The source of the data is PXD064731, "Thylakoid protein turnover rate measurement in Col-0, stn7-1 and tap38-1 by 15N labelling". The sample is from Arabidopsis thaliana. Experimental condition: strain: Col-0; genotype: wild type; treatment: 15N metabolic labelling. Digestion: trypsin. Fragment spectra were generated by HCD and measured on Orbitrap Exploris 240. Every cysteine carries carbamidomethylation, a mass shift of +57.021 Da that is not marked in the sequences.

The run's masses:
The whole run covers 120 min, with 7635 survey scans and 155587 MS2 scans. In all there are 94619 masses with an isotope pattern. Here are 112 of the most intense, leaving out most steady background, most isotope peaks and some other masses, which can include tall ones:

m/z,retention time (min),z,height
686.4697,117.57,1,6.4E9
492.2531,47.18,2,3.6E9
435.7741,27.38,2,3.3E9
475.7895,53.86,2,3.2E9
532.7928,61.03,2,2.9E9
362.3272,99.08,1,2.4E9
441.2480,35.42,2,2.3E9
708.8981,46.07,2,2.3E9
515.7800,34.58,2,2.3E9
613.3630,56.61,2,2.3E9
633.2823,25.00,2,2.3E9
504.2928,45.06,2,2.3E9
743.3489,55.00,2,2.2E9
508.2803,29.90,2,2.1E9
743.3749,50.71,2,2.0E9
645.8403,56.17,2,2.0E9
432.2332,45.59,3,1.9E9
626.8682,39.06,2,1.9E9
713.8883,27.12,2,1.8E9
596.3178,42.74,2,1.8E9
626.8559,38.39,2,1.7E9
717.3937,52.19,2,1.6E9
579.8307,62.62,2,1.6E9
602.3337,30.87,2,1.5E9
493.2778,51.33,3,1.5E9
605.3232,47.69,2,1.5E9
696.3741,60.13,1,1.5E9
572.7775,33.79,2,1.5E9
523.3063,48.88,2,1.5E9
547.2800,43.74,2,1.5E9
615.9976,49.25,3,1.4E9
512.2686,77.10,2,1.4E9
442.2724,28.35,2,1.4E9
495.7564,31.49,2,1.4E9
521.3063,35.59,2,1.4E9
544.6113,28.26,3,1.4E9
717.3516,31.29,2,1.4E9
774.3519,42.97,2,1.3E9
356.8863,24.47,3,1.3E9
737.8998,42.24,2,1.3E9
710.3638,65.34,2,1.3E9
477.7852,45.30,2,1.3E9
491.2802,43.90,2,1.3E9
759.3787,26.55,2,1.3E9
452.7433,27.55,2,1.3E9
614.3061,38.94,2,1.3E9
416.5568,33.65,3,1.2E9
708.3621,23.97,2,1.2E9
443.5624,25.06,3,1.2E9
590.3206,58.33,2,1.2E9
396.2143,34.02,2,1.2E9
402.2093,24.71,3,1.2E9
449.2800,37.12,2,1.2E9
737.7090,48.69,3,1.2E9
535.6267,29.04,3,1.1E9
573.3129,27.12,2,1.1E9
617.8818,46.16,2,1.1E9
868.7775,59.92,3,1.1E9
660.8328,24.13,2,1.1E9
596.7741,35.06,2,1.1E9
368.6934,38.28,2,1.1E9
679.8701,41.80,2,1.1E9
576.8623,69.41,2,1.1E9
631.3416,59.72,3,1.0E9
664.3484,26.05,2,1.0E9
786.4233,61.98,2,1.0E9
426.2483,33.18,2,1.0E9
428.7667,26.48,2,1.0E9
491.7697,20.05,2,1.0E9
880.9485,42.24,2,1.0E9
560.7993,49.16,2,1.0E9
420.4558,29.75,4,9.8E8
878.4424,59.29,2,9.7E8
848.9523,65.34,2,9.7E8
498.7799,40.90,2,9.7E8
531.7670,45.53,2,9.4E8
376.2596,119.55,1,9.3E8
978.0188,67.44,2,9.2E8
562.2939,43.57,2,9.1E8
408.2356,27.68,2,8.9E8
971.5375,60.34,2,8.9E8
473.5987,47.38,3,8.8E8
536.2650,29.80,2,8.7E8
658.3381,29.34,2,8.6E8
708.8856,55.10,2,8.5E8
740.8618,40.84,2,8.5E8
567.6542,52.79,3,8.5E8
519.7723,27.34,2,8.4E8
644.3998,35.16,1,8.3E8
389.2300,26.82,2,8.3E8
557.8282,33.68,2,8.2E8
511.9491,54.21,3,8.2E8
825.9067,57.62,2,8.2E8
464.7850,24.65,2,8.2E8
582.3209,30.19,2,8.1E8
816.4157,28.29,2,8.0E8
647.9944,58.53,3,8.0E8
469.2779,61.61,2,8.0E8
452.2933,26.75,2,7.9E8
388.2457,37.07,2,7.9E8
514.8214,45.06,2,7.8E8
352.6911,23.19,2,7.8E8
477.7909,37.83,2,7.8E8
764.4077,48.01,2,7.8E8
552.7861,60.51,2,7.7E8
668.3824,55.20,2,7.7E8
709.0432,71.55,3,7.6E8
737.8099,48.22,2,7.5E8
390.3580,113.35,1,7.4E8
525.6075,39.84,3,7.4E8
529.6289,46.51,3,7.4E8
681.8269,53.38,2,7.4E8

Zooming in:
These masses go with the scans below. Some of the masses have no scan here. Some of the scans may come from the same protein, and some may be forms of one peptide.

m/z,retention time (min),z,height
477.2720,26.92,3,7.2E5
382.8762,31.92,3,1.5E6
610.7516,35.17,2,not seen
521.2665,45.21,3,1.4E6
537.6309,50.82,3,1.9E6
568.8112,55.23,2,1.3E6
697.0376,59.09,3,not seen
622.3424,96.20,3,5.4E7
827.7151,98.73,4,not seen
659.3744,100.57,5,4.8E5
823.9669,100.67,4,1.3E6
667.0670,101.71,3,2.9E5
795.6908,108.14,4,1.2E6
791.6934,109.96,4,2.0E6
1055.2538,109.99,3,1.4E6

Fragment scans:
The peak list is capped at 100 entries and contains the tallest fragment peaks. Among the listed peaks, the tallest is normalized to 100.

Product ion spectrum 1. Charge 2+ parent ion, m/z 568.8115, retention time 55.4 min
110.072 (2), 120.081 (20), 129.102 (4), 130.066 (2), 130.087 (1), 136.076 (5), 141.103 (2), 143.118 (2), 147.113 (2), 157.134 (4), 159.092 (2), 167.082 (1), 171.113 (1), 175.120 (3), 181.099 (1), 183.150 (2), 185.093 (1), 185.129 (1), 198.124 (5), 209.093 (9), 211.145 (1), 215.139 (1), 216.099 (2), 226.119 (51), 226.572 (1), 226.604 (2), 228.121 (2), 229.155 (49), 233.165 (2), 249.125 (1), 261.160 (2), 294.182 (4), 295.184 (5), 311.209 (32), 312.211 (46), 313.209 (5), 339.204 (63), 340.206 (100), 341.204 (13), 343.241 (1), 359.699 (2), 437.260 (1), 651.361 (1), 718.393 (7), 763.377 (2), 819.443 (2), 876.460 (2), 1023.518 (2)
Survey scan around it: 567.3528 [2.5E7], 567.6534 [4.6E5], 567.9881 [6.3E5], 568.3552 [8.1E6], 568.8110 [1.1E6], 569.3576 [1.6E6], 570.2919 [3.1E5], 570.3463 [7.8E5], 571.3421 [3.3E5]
Best match: LGFTPEFLGR
Estimated confidence: fairly high, 90%
Peak labels:
120.081,imm F
718.393,y(6)
175.120,y(1)
819.443,y(7)
143.118,a(2)
359.699,y(6)^2
171.113,b(2)

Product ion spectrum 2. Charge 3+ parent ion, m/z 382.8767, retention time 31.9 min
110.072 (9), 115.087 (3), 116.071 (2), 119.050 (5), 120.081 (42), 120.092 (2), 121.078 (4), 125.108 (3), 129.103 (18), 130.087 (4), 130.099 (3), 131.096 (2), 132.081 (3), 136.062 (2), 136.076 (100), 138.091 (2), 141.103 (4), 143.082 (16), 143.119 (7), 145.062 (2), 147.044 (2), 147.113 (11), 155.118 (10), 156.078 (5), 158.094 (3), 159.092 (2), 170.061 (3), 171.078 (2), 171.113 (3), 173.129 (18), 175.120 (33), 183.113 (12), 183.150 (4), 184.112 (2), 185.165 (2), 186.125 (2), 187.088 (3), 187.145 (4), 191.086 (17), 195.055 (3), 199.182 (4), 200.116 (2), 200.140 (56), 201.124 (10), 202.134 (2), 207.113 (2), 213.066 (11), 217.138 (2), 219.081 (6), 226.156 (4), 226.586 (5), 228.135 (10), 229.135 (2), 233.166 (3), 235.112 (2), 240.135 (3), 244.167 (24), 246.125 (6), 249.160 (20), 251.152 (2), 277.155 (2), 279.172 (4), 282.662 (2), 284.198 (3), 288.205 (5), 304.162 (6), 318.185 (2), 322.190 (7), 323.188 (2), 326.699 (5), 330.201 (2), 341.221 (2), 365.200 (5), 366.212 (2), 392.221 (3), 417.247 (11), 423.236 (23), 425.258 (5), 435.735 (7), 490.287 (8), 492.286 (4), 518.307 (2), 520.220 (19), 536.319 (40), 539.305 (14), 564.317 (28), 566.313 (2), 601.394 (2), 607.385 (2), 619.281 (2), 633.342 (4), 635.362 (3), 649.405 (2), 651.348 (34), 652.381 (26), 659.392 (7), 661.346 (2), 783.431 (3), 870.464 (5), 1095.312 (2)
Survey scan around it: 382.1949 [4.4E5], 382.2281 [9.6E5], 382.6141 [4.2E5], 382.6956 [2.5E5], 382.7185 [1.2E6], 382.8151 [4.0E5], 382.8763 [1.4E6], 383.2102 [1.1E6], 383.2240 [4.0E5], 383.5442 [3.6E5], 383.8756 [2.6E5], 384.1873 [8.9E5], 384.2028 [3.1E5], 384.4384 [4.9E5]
Best match: YLSMLNHLR
Estimated confidence: high, 99%
Peak labels:
136.076,imm Y
175.120,y(1)
652.381,y(5)
249.160,a(2)
539.305,y(4)
110.072,imm H
435.735,y(7)^2
288.205,y(2)
870.464,y(7)
326.699,y(5)^2
425.258,y(3)
158.094,y(1)-NH3
392.221,y(6)^2
783.431,y(6)
635.362,y(5)-NH3
318.185,y(5)-NH3^2
277.155,b(2)

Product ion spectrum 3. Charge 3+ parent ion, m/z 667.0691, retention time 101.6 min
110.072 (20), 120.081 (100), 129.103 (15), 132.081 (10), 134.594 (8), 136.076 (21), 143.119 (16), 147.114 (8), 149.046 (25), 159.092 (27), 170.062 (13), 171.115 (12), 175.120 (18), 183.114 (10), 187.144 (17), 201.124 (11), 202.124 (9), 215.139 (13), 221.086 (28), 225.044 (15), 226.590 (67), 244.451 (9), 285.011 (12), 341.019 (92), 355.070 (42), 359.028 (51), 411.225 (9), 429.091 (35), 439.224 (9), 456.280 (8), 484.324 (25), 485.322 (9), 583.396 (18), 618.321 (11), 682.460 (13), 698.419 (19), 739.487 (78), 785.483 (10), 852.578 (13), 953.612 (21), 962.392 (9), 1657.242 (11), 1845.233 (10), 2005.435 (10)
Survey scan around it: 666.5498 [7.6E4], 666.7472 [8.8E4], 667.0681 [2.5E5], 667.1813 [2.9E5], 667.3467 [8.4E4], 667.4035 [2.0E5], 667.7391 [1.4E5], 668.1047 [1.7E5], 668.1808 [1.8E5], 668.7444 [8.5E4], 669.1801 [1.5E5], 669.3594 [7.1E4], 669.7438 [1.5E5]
Best match: VASGLFCVLVTLGVVPVIR
Estimated confidence: fairly high, 90%
Peak labels:
120.081,imm F
739.487,y(7)
484.324,y(4)
953.612,y(9)
175.120,y(1)
583.396,y(5)
143.119,a(2)
682.460,y(6)
852.578,y(8)
171.115,b(2)

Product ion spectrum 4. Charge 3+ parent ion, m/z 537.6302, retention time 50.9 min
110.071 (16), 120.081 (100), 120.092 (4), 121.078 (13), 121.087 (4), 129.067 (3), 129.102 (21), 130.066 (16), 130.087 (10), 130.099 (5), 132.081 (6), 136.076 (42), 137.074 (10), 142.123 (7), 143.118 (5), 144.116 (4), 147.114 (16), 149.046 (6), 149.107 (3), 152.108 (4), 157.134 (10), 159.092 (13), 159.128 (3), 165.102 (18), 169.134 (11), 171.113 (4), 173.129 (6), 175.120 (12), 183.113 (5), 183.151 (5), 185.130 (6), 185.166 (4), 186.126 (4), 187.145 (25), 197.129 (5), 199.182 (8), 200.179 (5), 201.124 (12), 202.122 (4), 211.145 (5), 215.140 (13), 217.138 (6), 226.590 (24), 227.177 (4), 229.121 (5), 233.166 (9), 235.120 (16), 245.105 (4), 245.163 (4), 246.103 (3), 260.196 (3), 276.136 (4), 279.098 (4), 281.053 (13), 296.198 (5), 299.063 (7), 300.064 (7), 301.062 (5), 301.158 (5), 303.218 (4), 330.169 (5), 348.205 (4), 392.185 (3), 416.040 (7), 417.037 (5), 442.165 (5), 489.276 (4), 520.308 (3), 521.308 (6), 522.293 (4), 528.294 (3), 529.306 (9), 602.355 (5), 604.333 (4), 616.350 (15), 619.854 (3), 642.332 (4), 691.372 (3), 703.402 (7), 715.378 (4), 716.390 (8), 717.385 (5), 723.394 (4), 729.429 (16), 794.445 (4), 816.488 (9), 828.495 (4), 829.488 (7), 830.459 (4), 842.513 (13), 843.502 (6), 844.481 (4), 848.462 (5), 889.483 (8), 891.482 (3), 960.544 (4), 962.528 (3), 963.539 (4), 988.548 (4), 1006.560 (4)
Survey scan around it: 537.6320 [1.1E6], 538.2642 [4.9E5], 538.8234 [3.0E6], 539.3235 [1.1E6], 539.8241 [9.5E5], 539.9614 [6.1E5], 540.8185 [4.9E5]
Best match: LTIDYYLLSPEKR
Estimated confidence: high, 99%
Peak labels:
136.076,imm Y
187.145,a(2)
729.429,y(6)
616.350,y(5)
842.513,y(7)
215.140,b(2)
175.120,y(1)
529.306,y(4)
330.169,TID internal
197.129,b(2)-H2O
442.165,DYY internal
988.548,y(8)-NH3
642.332,y(10)^2
303.218,y(2)
152.108,y(2)^2
392.185,IDY internal

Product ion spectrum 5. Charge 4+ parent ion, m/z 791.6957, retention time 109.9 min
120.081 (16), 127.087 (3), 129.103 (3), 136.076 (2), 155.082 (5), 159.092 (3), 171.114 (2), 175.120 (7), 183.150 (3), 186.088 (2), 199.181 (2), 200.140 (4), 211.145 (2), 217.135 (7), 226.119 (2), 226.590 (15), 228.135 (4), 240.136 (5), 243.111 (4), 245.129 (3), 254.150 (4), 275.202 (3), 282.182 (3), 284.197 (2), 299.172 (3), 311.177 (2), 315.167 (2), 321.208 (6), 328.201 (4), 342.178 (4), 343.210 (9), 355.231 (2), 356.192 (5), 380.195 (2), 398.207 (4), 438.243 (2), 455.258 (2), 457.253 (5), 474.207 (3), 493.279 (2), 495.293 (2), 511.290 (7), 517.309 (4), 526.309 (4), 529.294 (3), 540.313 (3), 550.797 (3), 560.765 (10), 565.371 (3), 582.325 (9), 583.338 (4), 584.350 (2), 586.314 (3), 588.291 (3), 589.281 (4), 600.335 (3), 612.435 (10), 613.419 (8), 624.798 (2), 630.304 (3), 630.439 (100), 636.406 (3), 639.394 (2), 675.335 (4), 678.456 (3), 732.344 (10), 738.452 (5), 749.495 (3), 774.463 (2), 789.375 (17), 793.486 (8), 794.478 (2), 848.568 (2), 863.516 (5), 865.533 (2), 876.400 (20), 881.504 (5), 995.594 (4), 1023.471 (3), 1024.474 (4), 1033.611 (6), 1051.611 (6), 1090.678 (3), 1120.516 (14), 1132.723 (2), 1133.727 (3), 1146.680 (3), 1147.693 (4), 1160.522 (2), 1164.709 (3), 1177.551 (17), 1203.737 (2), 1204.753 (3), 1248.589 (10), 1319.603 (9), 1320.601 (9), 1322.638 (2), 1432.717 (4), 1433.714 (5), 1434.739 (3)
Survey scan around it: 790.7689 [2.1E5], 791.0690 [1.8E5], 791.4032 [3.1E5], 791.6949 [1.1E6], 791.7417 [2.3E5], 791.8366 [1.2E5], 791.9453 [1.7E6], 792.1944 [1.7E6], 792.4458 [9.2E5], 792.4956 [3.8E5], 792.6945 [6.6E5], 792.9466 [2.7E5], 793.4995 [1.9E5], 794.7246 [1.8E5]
Best match: GSLGTIAPLAIGLIVGANILAAGPFSGGSMNPAR
Estimated confidence: high, 99%
Peak labels:
876.400,y(9)
789.375,y(8)
1177.551,y(12)
120.081,imm F
1120.516,y(11)
732.344,y(7)
1248.589,y(13)
560.765,y(11)^2
1320.601,y(14) iso1
343.210,y(3)
582.325,b(7)-H2O
1319.603,y(14)
175.120,y(1)
511.290,b(6)-H2O
1051.611,b(12)
1033.611,b(12)-H2O
863.516,b(10)-H2O
240.136,b(3)-H2O
457.253,y(4)
1433.714,y(15) iso1
356.192,GANI internal
881.504,b(10)
398.207,b(5)-H2O
675.335,y(6)
1432.717,y(15)
243.111,GAN internal
589.281,y(12)^2
342.178,VGAN internal
228.135,VGA internal
1164.709,b(13)
282.182,IAP internal
1146.680,b(13)-H2O
588.291,y(5)
299.172,ANI internal
1023.471,y(10)
565.371,PLAIGL internal
529.294,b(6)
600.335,b(7)
1160.522,y(12)-NH3
315.167,b(4)
284.197,IGL internal
226.119,AGP internal
624.798,y(13)^2

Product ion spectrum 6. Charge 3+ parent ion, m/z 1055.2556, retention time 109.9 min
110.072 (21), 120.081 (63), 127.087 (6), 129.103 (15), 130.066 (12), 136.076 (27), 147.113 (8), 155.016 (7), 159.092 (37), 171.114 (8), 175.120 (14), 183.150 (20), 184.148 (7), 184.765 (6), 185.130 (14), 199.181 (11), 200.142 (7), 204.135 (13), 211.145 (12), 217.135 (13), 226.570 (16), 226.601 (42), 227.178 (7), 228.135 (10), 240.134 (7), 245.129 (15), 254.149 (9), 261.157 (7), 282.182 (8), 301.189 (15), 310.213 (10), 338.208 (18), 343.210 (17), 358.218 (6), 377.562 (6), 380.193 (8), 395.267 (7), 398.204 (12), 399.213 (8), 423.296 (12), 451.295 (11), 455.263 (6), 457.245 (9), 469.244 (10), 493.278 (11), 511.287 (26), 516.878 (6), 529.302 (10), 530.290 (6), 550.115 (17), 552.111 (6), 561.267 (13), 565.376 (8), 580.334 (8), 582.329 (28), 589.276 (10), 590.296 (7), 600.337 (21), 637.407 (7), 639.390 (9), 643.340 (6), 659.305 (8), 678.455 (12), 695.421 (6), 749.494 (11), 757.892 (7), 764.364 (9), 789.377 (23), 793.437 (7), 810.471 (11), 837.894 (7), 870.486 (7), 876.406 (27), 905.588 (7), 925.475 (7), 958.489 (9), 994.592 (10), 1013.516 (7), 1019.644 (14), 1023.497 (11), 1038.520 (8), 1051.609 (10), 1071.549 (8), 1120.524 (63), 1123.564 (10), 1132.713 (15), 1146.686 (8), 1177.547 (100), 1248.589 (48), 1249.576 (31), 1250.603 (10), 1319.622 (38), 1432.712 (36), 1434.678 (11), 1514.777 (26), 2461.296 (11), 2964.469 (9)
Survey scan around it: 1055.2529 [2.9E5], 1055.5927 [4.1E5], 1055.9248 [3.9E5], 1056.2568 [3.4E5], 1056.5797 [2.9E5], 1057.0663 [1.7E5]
The same neutral mass as scan 5, at another charge and at about the same time. The peaks in common include scan 5's y(8), y(9), y(11), y(12), y(12)^2, y(13), y(14) and y(15).
Best match: GSLGTIAPLAIGLIVGANILAAGPFSGGSMNPAR
Estimated confidence: fairly high, 90%
Peak labels:
1177.547,y(12)
1120.524,y(11)
120.081,imm F
1248.589,y(13)
1319.622,y(14)
1432.712,y(15)
582.329,b(7)-H2O
876.406,y(9)
511.287,b(6)-H2O
789.377,y(8)
600.337,b(7)
183.150,PL-CO internal
343.210,y(3)
245.129,PF internal
175.120,y(1)
185.130,IA internal
217.135,PF-CO internal
211.145,PL internal
398.204,b(5)-H2O
199.181,LI-CO internal
810.471,b(9)
1051.609,b(12)
228.135,NI internal
994.592,b(11)
589.276,y(12)^2
529.302,b(6)
457.245,y(4)
1146.686,b(13)-H2O
565.376,PLAIGL internal
282.182,IAP internal
171.114,LG internal
200.142,NI-CO internal
240.134,b(3)-H2O
395.267,IAPL internal
227.178,LI internal

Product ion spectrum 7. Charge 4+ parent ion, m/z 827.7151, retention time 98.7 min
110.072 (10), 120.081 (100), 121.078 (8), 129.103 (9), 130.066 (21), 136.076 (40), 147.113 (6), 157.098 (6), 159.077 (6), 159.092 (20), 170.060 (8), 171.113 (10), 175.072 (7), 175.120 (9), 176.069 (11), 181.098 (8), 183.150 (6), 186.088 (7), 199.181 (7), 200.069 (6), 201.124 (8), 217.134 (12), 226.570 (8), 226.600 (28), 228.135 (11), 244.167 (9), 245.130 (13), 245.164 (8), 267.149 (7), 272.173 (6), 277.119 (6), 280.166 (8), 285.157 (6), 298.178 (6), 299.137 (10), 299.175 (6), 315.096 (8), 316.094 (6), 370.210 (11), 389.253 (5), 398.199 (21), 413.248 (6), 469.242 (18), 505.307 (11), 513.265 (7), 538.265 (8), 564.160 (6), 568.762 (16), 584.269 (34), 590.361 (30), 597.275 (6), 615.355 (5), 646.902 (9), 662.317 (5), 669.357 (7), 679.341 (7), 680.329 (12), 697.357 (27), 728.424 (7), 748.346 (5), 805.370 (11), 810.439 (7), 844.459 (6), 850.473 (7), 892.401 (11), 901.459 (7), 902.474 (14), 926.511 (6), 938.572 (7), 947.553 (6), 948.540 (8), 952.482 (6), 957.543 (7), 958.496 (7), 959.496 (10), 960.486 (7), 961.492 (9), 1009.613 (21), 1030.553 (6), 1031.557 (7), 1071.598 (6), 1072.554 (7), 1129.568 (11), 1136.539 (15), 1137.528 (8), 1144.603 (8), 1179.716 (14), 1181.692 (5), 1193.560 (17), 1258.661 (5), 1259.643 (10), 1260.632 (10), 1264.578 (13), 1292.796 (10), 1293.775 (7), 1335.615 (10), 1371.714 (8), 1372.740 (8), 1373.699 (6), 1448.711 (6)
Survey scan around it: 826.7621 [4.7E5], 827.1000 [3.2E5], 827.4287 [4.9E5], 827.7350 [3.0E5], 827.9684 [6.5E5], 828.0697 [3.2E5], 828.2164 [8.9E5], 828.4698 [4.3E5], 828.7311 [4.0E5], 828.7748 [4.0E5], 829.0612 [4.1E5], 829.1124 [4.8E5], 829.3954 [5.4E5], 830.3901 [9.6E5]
Best match: KGSLGTIAPLAIGLIVGANILAAGPFSGGSM[+15.9949]NPAR
Estimated confidence: fairly high, 90%
Peak labels:
120.081,imm F
590.361,b(13)^2
1009.613,b(11)
1193.560,y(12)
568.762,y(11)^2
1179.716,b(13)
1264.578,y(13)
505.307,b(11)^2
892.401,y(9)
805.370,y(8)
228.135,VGA internal
1335.615,y(14)
1292.796,b(14)
175.120,y(1)
646.902,b(14)^2
245.164,a(3)
938.572,b(10)
728.424,b(8)
1448.711,y(15)
597.275,y(12)^2
413.248,b(9)^2
299.175,ANI internal
748.346,y(7)

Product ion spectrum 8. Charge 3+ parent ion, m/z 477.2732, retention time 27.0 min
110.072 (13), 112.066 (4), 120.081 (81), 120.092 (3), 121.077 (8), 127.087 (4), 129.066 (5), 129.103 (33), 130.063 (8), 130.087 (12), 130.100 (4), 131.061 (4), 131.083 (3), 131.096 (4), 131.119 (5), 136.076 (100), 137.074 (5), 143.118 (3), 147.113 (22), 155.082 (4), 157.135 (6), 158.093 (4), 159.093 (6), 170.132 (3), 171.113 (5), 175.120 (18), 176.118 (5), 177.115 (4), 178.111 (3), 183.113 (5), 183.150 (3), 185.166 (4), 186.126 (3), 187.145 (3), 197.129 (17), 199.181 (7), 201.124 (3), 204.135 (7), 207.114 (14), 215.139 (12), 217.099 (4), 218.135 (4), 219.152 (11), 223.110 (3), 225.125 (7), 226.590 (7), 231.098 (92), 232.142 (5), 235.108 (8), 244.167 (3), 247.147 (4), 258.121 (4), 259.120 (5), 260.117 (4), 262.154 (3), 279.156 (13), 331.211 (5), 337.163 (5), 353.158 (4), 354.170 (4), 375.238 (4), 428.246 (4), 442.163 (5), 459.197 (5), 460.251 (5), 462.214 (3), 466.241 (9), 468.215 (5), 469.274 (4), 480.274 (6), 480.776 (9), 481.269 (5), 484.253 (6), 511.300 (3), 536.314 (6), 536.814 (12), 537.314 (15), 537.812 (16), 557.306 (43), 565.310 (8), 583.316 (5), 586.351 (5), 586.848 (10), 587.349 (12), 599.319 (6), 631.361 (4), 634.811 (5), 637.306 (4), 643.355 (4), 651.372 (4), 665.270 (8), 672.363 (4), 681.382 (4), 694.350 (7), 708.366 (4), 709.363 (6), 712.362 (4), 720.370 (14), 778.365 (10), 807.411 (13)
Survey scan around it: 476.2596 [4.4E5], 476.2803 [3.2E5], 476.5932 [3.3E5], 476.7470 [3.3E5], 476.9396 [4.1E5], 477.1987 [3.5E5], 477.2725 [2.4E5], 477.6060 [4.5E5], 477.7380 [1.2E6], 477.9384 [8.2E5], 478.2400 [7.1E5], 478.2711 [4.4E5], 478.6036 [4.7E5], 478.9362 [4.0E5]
Best match: no confident match

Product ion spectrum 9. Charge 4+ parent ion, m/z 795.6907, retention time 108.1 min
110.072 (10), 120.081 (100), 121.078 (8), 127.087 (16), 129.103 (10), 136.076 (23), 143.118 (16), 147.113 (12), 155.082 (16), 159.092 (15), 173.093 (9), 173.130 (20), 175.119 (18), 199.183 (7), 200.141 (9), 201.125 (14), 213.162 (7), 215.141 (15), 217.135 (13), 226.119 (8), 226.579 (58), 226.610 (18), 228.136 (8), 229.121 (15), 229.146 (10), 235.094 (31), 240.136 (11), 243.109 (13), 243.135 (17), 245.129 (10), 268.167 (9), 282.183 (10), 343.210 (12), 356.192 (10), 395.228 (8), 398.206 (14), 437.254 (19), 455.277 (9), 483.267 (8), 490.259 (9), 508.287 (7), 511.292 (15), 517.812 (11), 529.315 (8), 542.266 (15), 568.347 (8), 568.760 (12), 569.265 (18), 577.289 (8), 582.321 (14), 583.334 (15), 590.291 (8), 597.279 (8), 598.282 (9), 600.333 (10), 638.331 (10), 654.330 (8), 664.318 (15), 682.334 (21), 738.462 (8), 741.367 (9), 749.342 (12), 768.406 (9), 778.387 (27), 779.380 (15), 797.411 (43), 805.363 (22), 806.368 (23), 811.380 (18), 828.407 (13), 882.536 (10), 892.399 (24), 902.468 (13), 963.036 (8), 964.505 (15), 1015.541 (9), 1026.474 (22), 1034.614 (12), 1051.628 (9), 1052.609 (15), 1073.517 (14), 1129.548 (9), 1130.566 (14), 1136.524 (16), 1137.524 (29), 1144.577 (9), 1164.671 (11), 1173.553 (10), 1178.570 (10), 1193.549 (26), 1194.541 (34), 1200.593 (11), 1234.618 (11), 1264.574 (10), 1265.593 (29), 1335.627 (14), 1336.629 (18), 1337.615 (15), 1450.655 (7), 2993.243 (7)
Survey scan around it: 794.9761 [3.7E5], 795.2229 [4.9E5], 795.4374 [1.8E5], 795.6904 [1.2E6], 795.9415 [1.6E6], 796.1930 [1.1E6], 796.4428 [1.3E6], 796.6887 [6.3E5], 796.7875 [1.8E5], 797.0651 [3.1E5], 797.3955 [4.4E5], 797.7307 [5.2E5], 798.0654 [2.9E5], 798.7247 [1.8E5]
Compared with scan 5, this peptide measures about 15.98 Da heavier. Shared peaks include scan 5's b(7), b(12), y(1) and y(3). Moved by the same mass, divided by the ion's charge: that scan's y(8) to 805.363, y(9) to 892.399, y(11)^2 to 568.760, y(12) to 1193.549, y(12)^2 to 597.279.
Best match: GSLGTIAPLAIGLIVGANILAAGPFSGGSM[+15.9949]NPAR
Estimated confidence: fairly high, 90%
Peak labels:
120.081,imm F
1193.549,y(12)
892.399,y(9)
805.363,y(8)
175.119,y(1)
569.265,y(11)^2 iso1
1336.629,y(14) iso1
1136.524,y(11)
511.292,b(6)-H2O
1335.627,y(14)
398.206,b(5)-H2O
582.321,b(7)-H2O
243.109,GAN internal
568.760,y(11)^2
343.210,y(3)
240.136,b(3)-H2O
600.333,b(7)
356.192,GANI internal
1264.574,y(13)
282.183,IAP internal
1129.548,y(12)-CH4SO
741.367,y(8)-CH4SO
1051.628,b(12)
228.136,VGA internal
226.119,AGP internal
597.279,y(12)^2

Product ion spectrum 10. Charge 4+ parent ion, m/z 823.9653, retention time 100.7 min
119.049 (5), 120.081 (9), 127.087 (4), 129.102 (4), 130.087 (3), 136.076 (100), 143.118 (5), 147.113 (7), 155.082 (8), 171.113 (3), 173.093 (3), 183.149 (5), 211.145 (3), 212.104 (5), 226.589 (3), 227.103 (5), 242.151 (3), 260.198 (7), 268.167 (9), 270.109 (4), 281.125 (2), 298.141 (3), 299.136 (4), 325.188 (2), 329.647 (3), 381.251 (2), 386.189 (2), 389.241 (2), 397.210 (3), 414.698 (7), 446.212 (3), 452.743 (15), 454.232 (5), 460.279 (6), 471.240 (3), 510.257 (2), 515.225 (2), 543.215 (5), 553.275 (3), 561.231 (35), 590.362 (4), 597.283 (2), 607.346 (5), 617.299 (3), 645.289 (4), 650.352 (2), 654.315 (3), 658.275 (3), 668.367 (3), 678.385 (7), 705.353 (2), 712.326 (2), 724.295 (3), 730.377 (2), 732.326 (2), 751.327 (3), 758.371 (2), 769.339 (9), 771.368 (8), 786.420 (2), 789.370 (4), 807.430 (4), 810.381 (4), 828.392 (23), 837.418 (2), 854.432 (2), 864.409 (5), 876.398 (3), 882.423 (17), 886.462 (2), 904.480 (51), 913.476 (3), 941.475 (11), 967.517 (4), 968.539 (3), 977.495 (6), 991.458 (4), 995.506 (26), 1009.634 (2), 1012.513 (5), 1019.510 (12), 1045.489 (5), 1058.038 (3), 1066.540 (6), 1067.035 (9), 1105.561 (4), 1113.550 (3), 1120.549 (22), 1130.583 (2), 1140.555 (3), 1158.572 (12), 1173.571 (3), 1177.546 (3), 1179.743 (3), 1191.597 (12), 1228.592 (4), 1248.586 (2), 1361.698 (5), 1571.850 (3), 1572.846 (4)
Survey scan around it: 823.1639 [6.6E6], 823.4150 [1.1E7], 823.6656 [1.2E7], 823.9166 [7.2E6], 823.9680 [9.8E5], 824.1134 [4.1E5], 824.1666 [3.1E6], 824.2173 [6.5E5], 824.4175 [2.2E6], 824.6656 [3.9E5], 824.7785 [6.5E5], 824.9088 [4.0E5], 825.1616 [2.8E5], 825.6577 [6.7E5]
Best match: unidentified

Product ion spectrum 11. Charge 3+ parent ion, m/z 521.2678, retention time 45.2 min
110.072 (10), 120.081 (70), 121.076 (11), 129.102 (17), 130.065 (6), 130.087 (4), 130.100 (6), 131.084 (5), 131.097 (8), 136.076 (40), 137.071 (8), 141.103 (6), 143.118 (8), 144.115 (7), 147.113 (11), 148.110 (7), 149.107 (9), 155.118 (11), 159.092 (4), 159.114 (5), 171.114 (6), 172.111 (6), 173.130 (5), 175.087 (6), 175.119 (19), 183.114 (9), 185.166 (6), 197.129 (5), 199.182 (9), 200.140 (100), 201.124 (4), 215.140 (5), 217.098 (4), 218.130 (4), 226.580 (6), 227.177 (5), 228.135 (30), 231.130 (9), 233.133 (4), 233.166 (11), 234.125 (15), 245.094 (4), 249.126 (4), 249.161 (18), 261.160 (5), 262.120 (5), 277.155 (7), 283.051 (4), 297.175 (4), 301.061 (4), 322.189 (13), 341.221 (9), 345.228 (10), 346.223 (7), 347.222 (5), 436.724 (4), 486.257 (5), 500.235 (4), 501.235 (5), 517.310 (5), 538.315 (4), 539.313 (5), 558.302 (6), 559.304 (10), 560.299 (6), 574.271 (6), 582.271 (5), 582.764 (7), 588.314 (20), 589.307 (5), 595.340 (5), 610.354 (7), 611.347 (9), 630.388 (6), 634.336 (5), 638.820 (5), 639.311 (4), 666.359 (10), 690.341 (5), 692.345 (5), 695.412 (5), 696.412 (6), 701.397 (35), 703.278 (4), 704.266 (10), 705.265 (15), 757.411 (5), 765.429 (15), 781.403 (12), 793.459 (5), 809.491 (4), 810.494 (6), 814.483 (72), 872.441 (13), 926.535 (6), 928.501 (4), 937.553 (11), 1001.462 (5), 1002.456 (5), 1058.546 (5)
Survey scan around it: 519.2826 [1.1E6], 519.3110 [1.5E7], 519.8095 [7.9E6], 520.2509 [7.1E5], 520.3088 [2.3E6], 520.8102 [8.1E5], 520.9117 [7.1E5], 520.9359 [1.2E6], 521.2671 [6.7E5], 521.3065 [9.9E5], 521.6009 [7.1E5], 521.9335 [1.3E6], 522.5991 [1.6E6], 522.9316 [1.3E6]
Best match: NFELSVGIQHDFR
Estimated confidence: high, 99%
Peak labels:
120.081,imm F
175.119,y(1)
234.125,a(2)
322.189,y(2)
872.441,y(7)
110.072,imm H
574.271,y(4)
262.120,b(2)
690.341,b(6)
486.257,y(8)^2
1058.546,y(9)
436.724,y(7)^2
245.094,b(2)-NH3

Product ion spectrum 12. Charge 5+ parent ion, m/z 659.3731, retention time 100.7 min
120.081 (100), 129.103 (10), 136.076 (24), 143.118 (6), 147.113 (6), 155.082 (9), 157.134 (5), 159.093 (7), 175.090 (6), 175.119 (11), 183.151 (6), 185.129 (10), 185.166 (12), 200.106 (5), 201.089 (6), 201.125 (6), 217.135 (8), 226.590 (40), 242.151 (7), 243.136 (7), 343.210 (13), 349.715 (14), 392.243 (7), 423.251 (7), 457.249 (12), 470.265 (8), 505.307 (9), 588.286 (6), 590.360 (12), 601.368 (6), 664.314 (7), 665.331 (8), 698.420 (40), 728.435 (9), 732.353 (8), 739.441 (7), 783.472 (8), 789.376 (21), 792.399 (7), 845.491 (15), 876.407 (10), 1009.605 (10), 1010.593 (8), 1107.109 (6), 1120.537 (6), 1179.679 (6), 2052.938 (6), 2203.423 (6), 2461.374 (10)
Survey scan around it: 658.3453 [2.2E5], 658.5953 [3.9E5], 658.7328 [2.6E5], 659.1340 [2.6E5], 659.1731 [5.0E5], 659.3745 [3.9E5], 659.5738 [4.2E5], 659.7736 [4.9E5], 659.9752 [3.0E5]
Best match: KGSLGTIAPLAIGLIVGANILAAGPFSGGSMNPAR selected as M+1
Estimated confidence: medium, 70%
Lower-ranked matches: KGSLGTIAPLAIGLIVGAN[+0.9840]ILAAGPFSGGSMNPAR [very low, 20%]
Peak labels (first sequence):
120.081,imm F
789.376,y(8)
343.210,y(3)
457.249,y(4)
590.360,b(13)^2
175.119,y(1)
876.407,y(9)
1009.605,b(11)
505.307,b(11)^2
728.435,b(8)
732.353,y(7)
242.151,AIG internal
1120.537,y(11)
588.286,y(5)
200.106,AAG internal

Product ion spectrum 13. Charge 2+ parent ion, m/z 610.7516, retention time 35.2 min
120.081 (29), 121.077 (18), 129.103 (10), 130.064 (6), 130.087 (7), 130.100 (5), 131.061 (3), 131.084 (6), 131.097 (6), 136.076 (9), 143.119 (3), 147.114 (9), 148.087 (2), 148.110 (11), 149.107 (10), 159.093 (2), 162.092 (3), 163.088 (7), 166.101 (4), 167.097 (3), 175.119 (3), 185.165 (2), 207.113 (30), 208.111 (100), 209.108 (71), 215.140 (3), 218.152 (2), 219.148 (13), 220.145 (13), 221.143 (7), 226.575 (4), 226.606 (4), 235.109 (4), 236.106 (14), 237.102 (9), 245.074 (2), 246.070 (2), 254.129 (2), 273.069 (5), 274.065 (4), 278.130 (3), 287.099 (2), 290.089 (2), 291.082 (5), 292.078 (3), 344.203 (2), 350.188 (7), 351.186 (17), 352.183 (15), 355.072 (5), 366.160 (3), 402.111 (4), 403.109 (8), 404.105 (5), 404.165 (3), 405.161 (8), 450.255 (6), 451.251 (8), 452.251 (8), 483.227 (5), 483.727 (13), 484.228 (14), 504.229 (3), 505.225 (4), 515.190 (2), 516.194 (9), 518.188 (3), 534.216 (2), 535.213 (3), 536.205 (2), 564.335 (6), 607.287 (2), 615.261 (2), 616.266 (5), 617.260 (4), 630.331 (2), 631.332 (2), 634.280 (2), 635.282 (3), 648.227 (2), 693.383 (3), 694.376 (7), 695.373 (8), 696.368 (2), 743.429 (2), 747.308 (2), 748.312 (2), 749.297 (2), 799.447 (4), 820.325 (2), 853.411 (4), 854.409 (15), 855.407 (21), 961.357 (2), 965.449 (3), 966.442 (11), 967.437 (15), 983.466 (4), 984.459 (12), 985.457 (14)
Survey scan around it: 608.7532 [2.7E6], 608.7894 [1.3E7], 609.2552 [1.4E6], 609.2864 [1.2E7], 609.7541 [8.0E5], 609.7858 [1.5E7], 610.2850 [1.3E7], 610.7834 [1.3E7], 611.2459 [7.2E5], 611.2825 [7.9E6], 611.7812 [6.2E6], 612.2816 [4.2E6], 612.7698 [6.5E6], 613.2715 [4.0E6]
Best match: not identified

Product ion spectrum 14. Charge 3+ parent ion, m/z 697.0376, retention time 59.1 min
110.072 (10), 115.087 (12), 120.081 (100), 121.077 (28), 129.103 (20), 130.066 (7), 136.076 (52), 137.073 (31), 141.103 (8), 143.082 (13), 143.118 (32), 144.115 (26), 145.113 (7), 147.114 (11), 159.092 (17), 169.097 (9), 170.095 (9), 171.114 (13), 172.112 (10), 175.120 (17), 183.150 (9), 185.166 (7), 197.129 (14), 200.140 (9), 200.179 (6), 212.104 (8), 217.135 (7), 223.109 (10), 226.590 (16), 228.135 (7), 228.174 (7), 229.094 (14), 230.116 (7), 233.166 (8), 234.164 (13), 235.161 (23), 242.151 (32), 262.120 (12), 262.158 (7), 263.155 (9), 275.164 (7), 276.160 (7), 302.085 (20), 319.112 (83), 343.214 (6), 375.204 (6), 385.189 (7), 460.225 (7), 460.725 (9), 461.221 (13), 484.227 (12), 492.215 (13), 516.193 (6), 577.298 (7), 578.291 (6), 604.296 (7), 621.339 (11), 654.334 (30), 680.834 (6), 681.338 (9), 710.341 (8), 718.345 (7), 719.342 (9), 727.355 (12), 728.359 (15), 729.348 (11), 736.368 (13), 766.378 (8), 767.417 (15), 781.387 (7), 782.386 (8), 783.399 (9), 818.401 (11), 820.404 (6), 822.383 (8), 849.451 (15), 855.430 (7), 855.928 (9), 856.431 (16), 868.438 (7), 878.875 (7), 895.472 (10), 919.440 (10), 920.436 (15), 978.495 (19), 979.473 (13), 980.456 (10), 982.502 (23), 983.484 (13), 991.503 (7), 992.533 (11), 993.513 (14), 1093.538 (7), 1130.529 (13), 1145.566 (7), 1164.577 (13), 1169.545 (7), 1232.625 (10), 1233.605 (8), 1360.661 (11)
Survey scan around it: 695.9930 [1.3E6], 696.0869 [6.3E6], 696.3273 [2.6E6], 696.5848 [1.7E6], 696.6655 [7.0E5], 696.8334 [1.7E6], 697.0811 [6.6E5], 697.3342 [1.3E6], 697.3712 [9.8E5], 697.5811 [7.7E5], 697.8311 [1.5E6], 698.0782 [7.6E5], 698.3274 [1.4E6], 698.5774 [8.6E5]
Best match: AAVLFNLGASYSQIGLGHDR
Estimated confidence: high, 99%
Peak labels:
120.081,imm F
136.076,imm Y
242.151,b(3)
654.334,y(6)
982.502,y(9)
175.120,y(1)
767.417,y(7)
728.359,y(14)-H2O^2
143.082,b(2)
484.227,y(4)
115.087,a(2)
1360.661,y(13)
1232.625,y(11)
895.472,y(8)
110.072,imm H
681.338,y(13)^2 iso1
1145.566,y(10)
228.135,GLG internal
680.834,y(13)^2
375.204,y(7)-H2O^2

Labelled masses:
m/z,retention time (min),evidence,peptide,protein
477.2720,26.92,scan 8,not assigned,-
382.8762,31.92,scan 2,YLSMLNHLR,GAUT1 (or a close relative)
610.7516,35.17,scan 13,not assigned,-
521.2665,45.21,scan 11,NFELSVGIQHDFR,SLY1
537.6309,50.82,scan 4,LTIDYYLLSPEKR,GAUT1
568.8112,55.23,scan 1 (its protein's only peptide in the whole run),LGFTPEFLGR,At2g32040 (rests on one peptide)
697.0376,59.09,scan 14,AAVLFNLGASYSQIGLGHDR,BRO1
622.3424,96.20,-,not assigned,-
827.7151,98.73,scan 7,KGSLGTIAPLAIGLIVGANILAAGPFSGGSM[+15.9949]NPAR,TIP2-1
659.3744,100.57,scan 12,KGSLGTIAPLAIGLIVGANILAAGPFSGGSMNPAR selected as M+1 (uncertain),TIP2-1
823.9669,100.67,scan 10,not assigned,-
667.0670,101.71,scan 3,VASGLFCVLVTLGVVPVIR,SLY1
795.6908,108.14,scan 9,GSLGTIAPLAIGLIVGANILAAGPFSGGSM[+15.9949]NPAR,TIP2-1
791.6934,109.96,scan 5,GSLGTIAPLAIGLIVGANILAAGPFSGGSMNPAR,TIP2-1
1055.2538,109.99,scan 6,GSLGTIAPLAIGLIVGANILAAGPFSGGSMNPAR,TIP2-1

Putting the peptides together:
- Scans 2 and 4: 2 peptides of Polygalacturonate 4-alpha-galacturonosyltransferase (GAUT1, Q9LE59). These scans cover residues 339-351 and 473-481 of its 673 residues. 1 of the peptides could also come from a close relative.
- Scans 3 and 11: 2 peptides of SEC1 family transport protein SLY1 (SLY1, Q9SL48). These scans cover residues 180-198 and 248-260 of its 627 residues.
- Scans 5, 6, 7, 9 and 12: 2 peptides of Aquaporin TIP2-1 (TIP2-1, Q41951). These scans cover residues 166-200 of its 250 residues.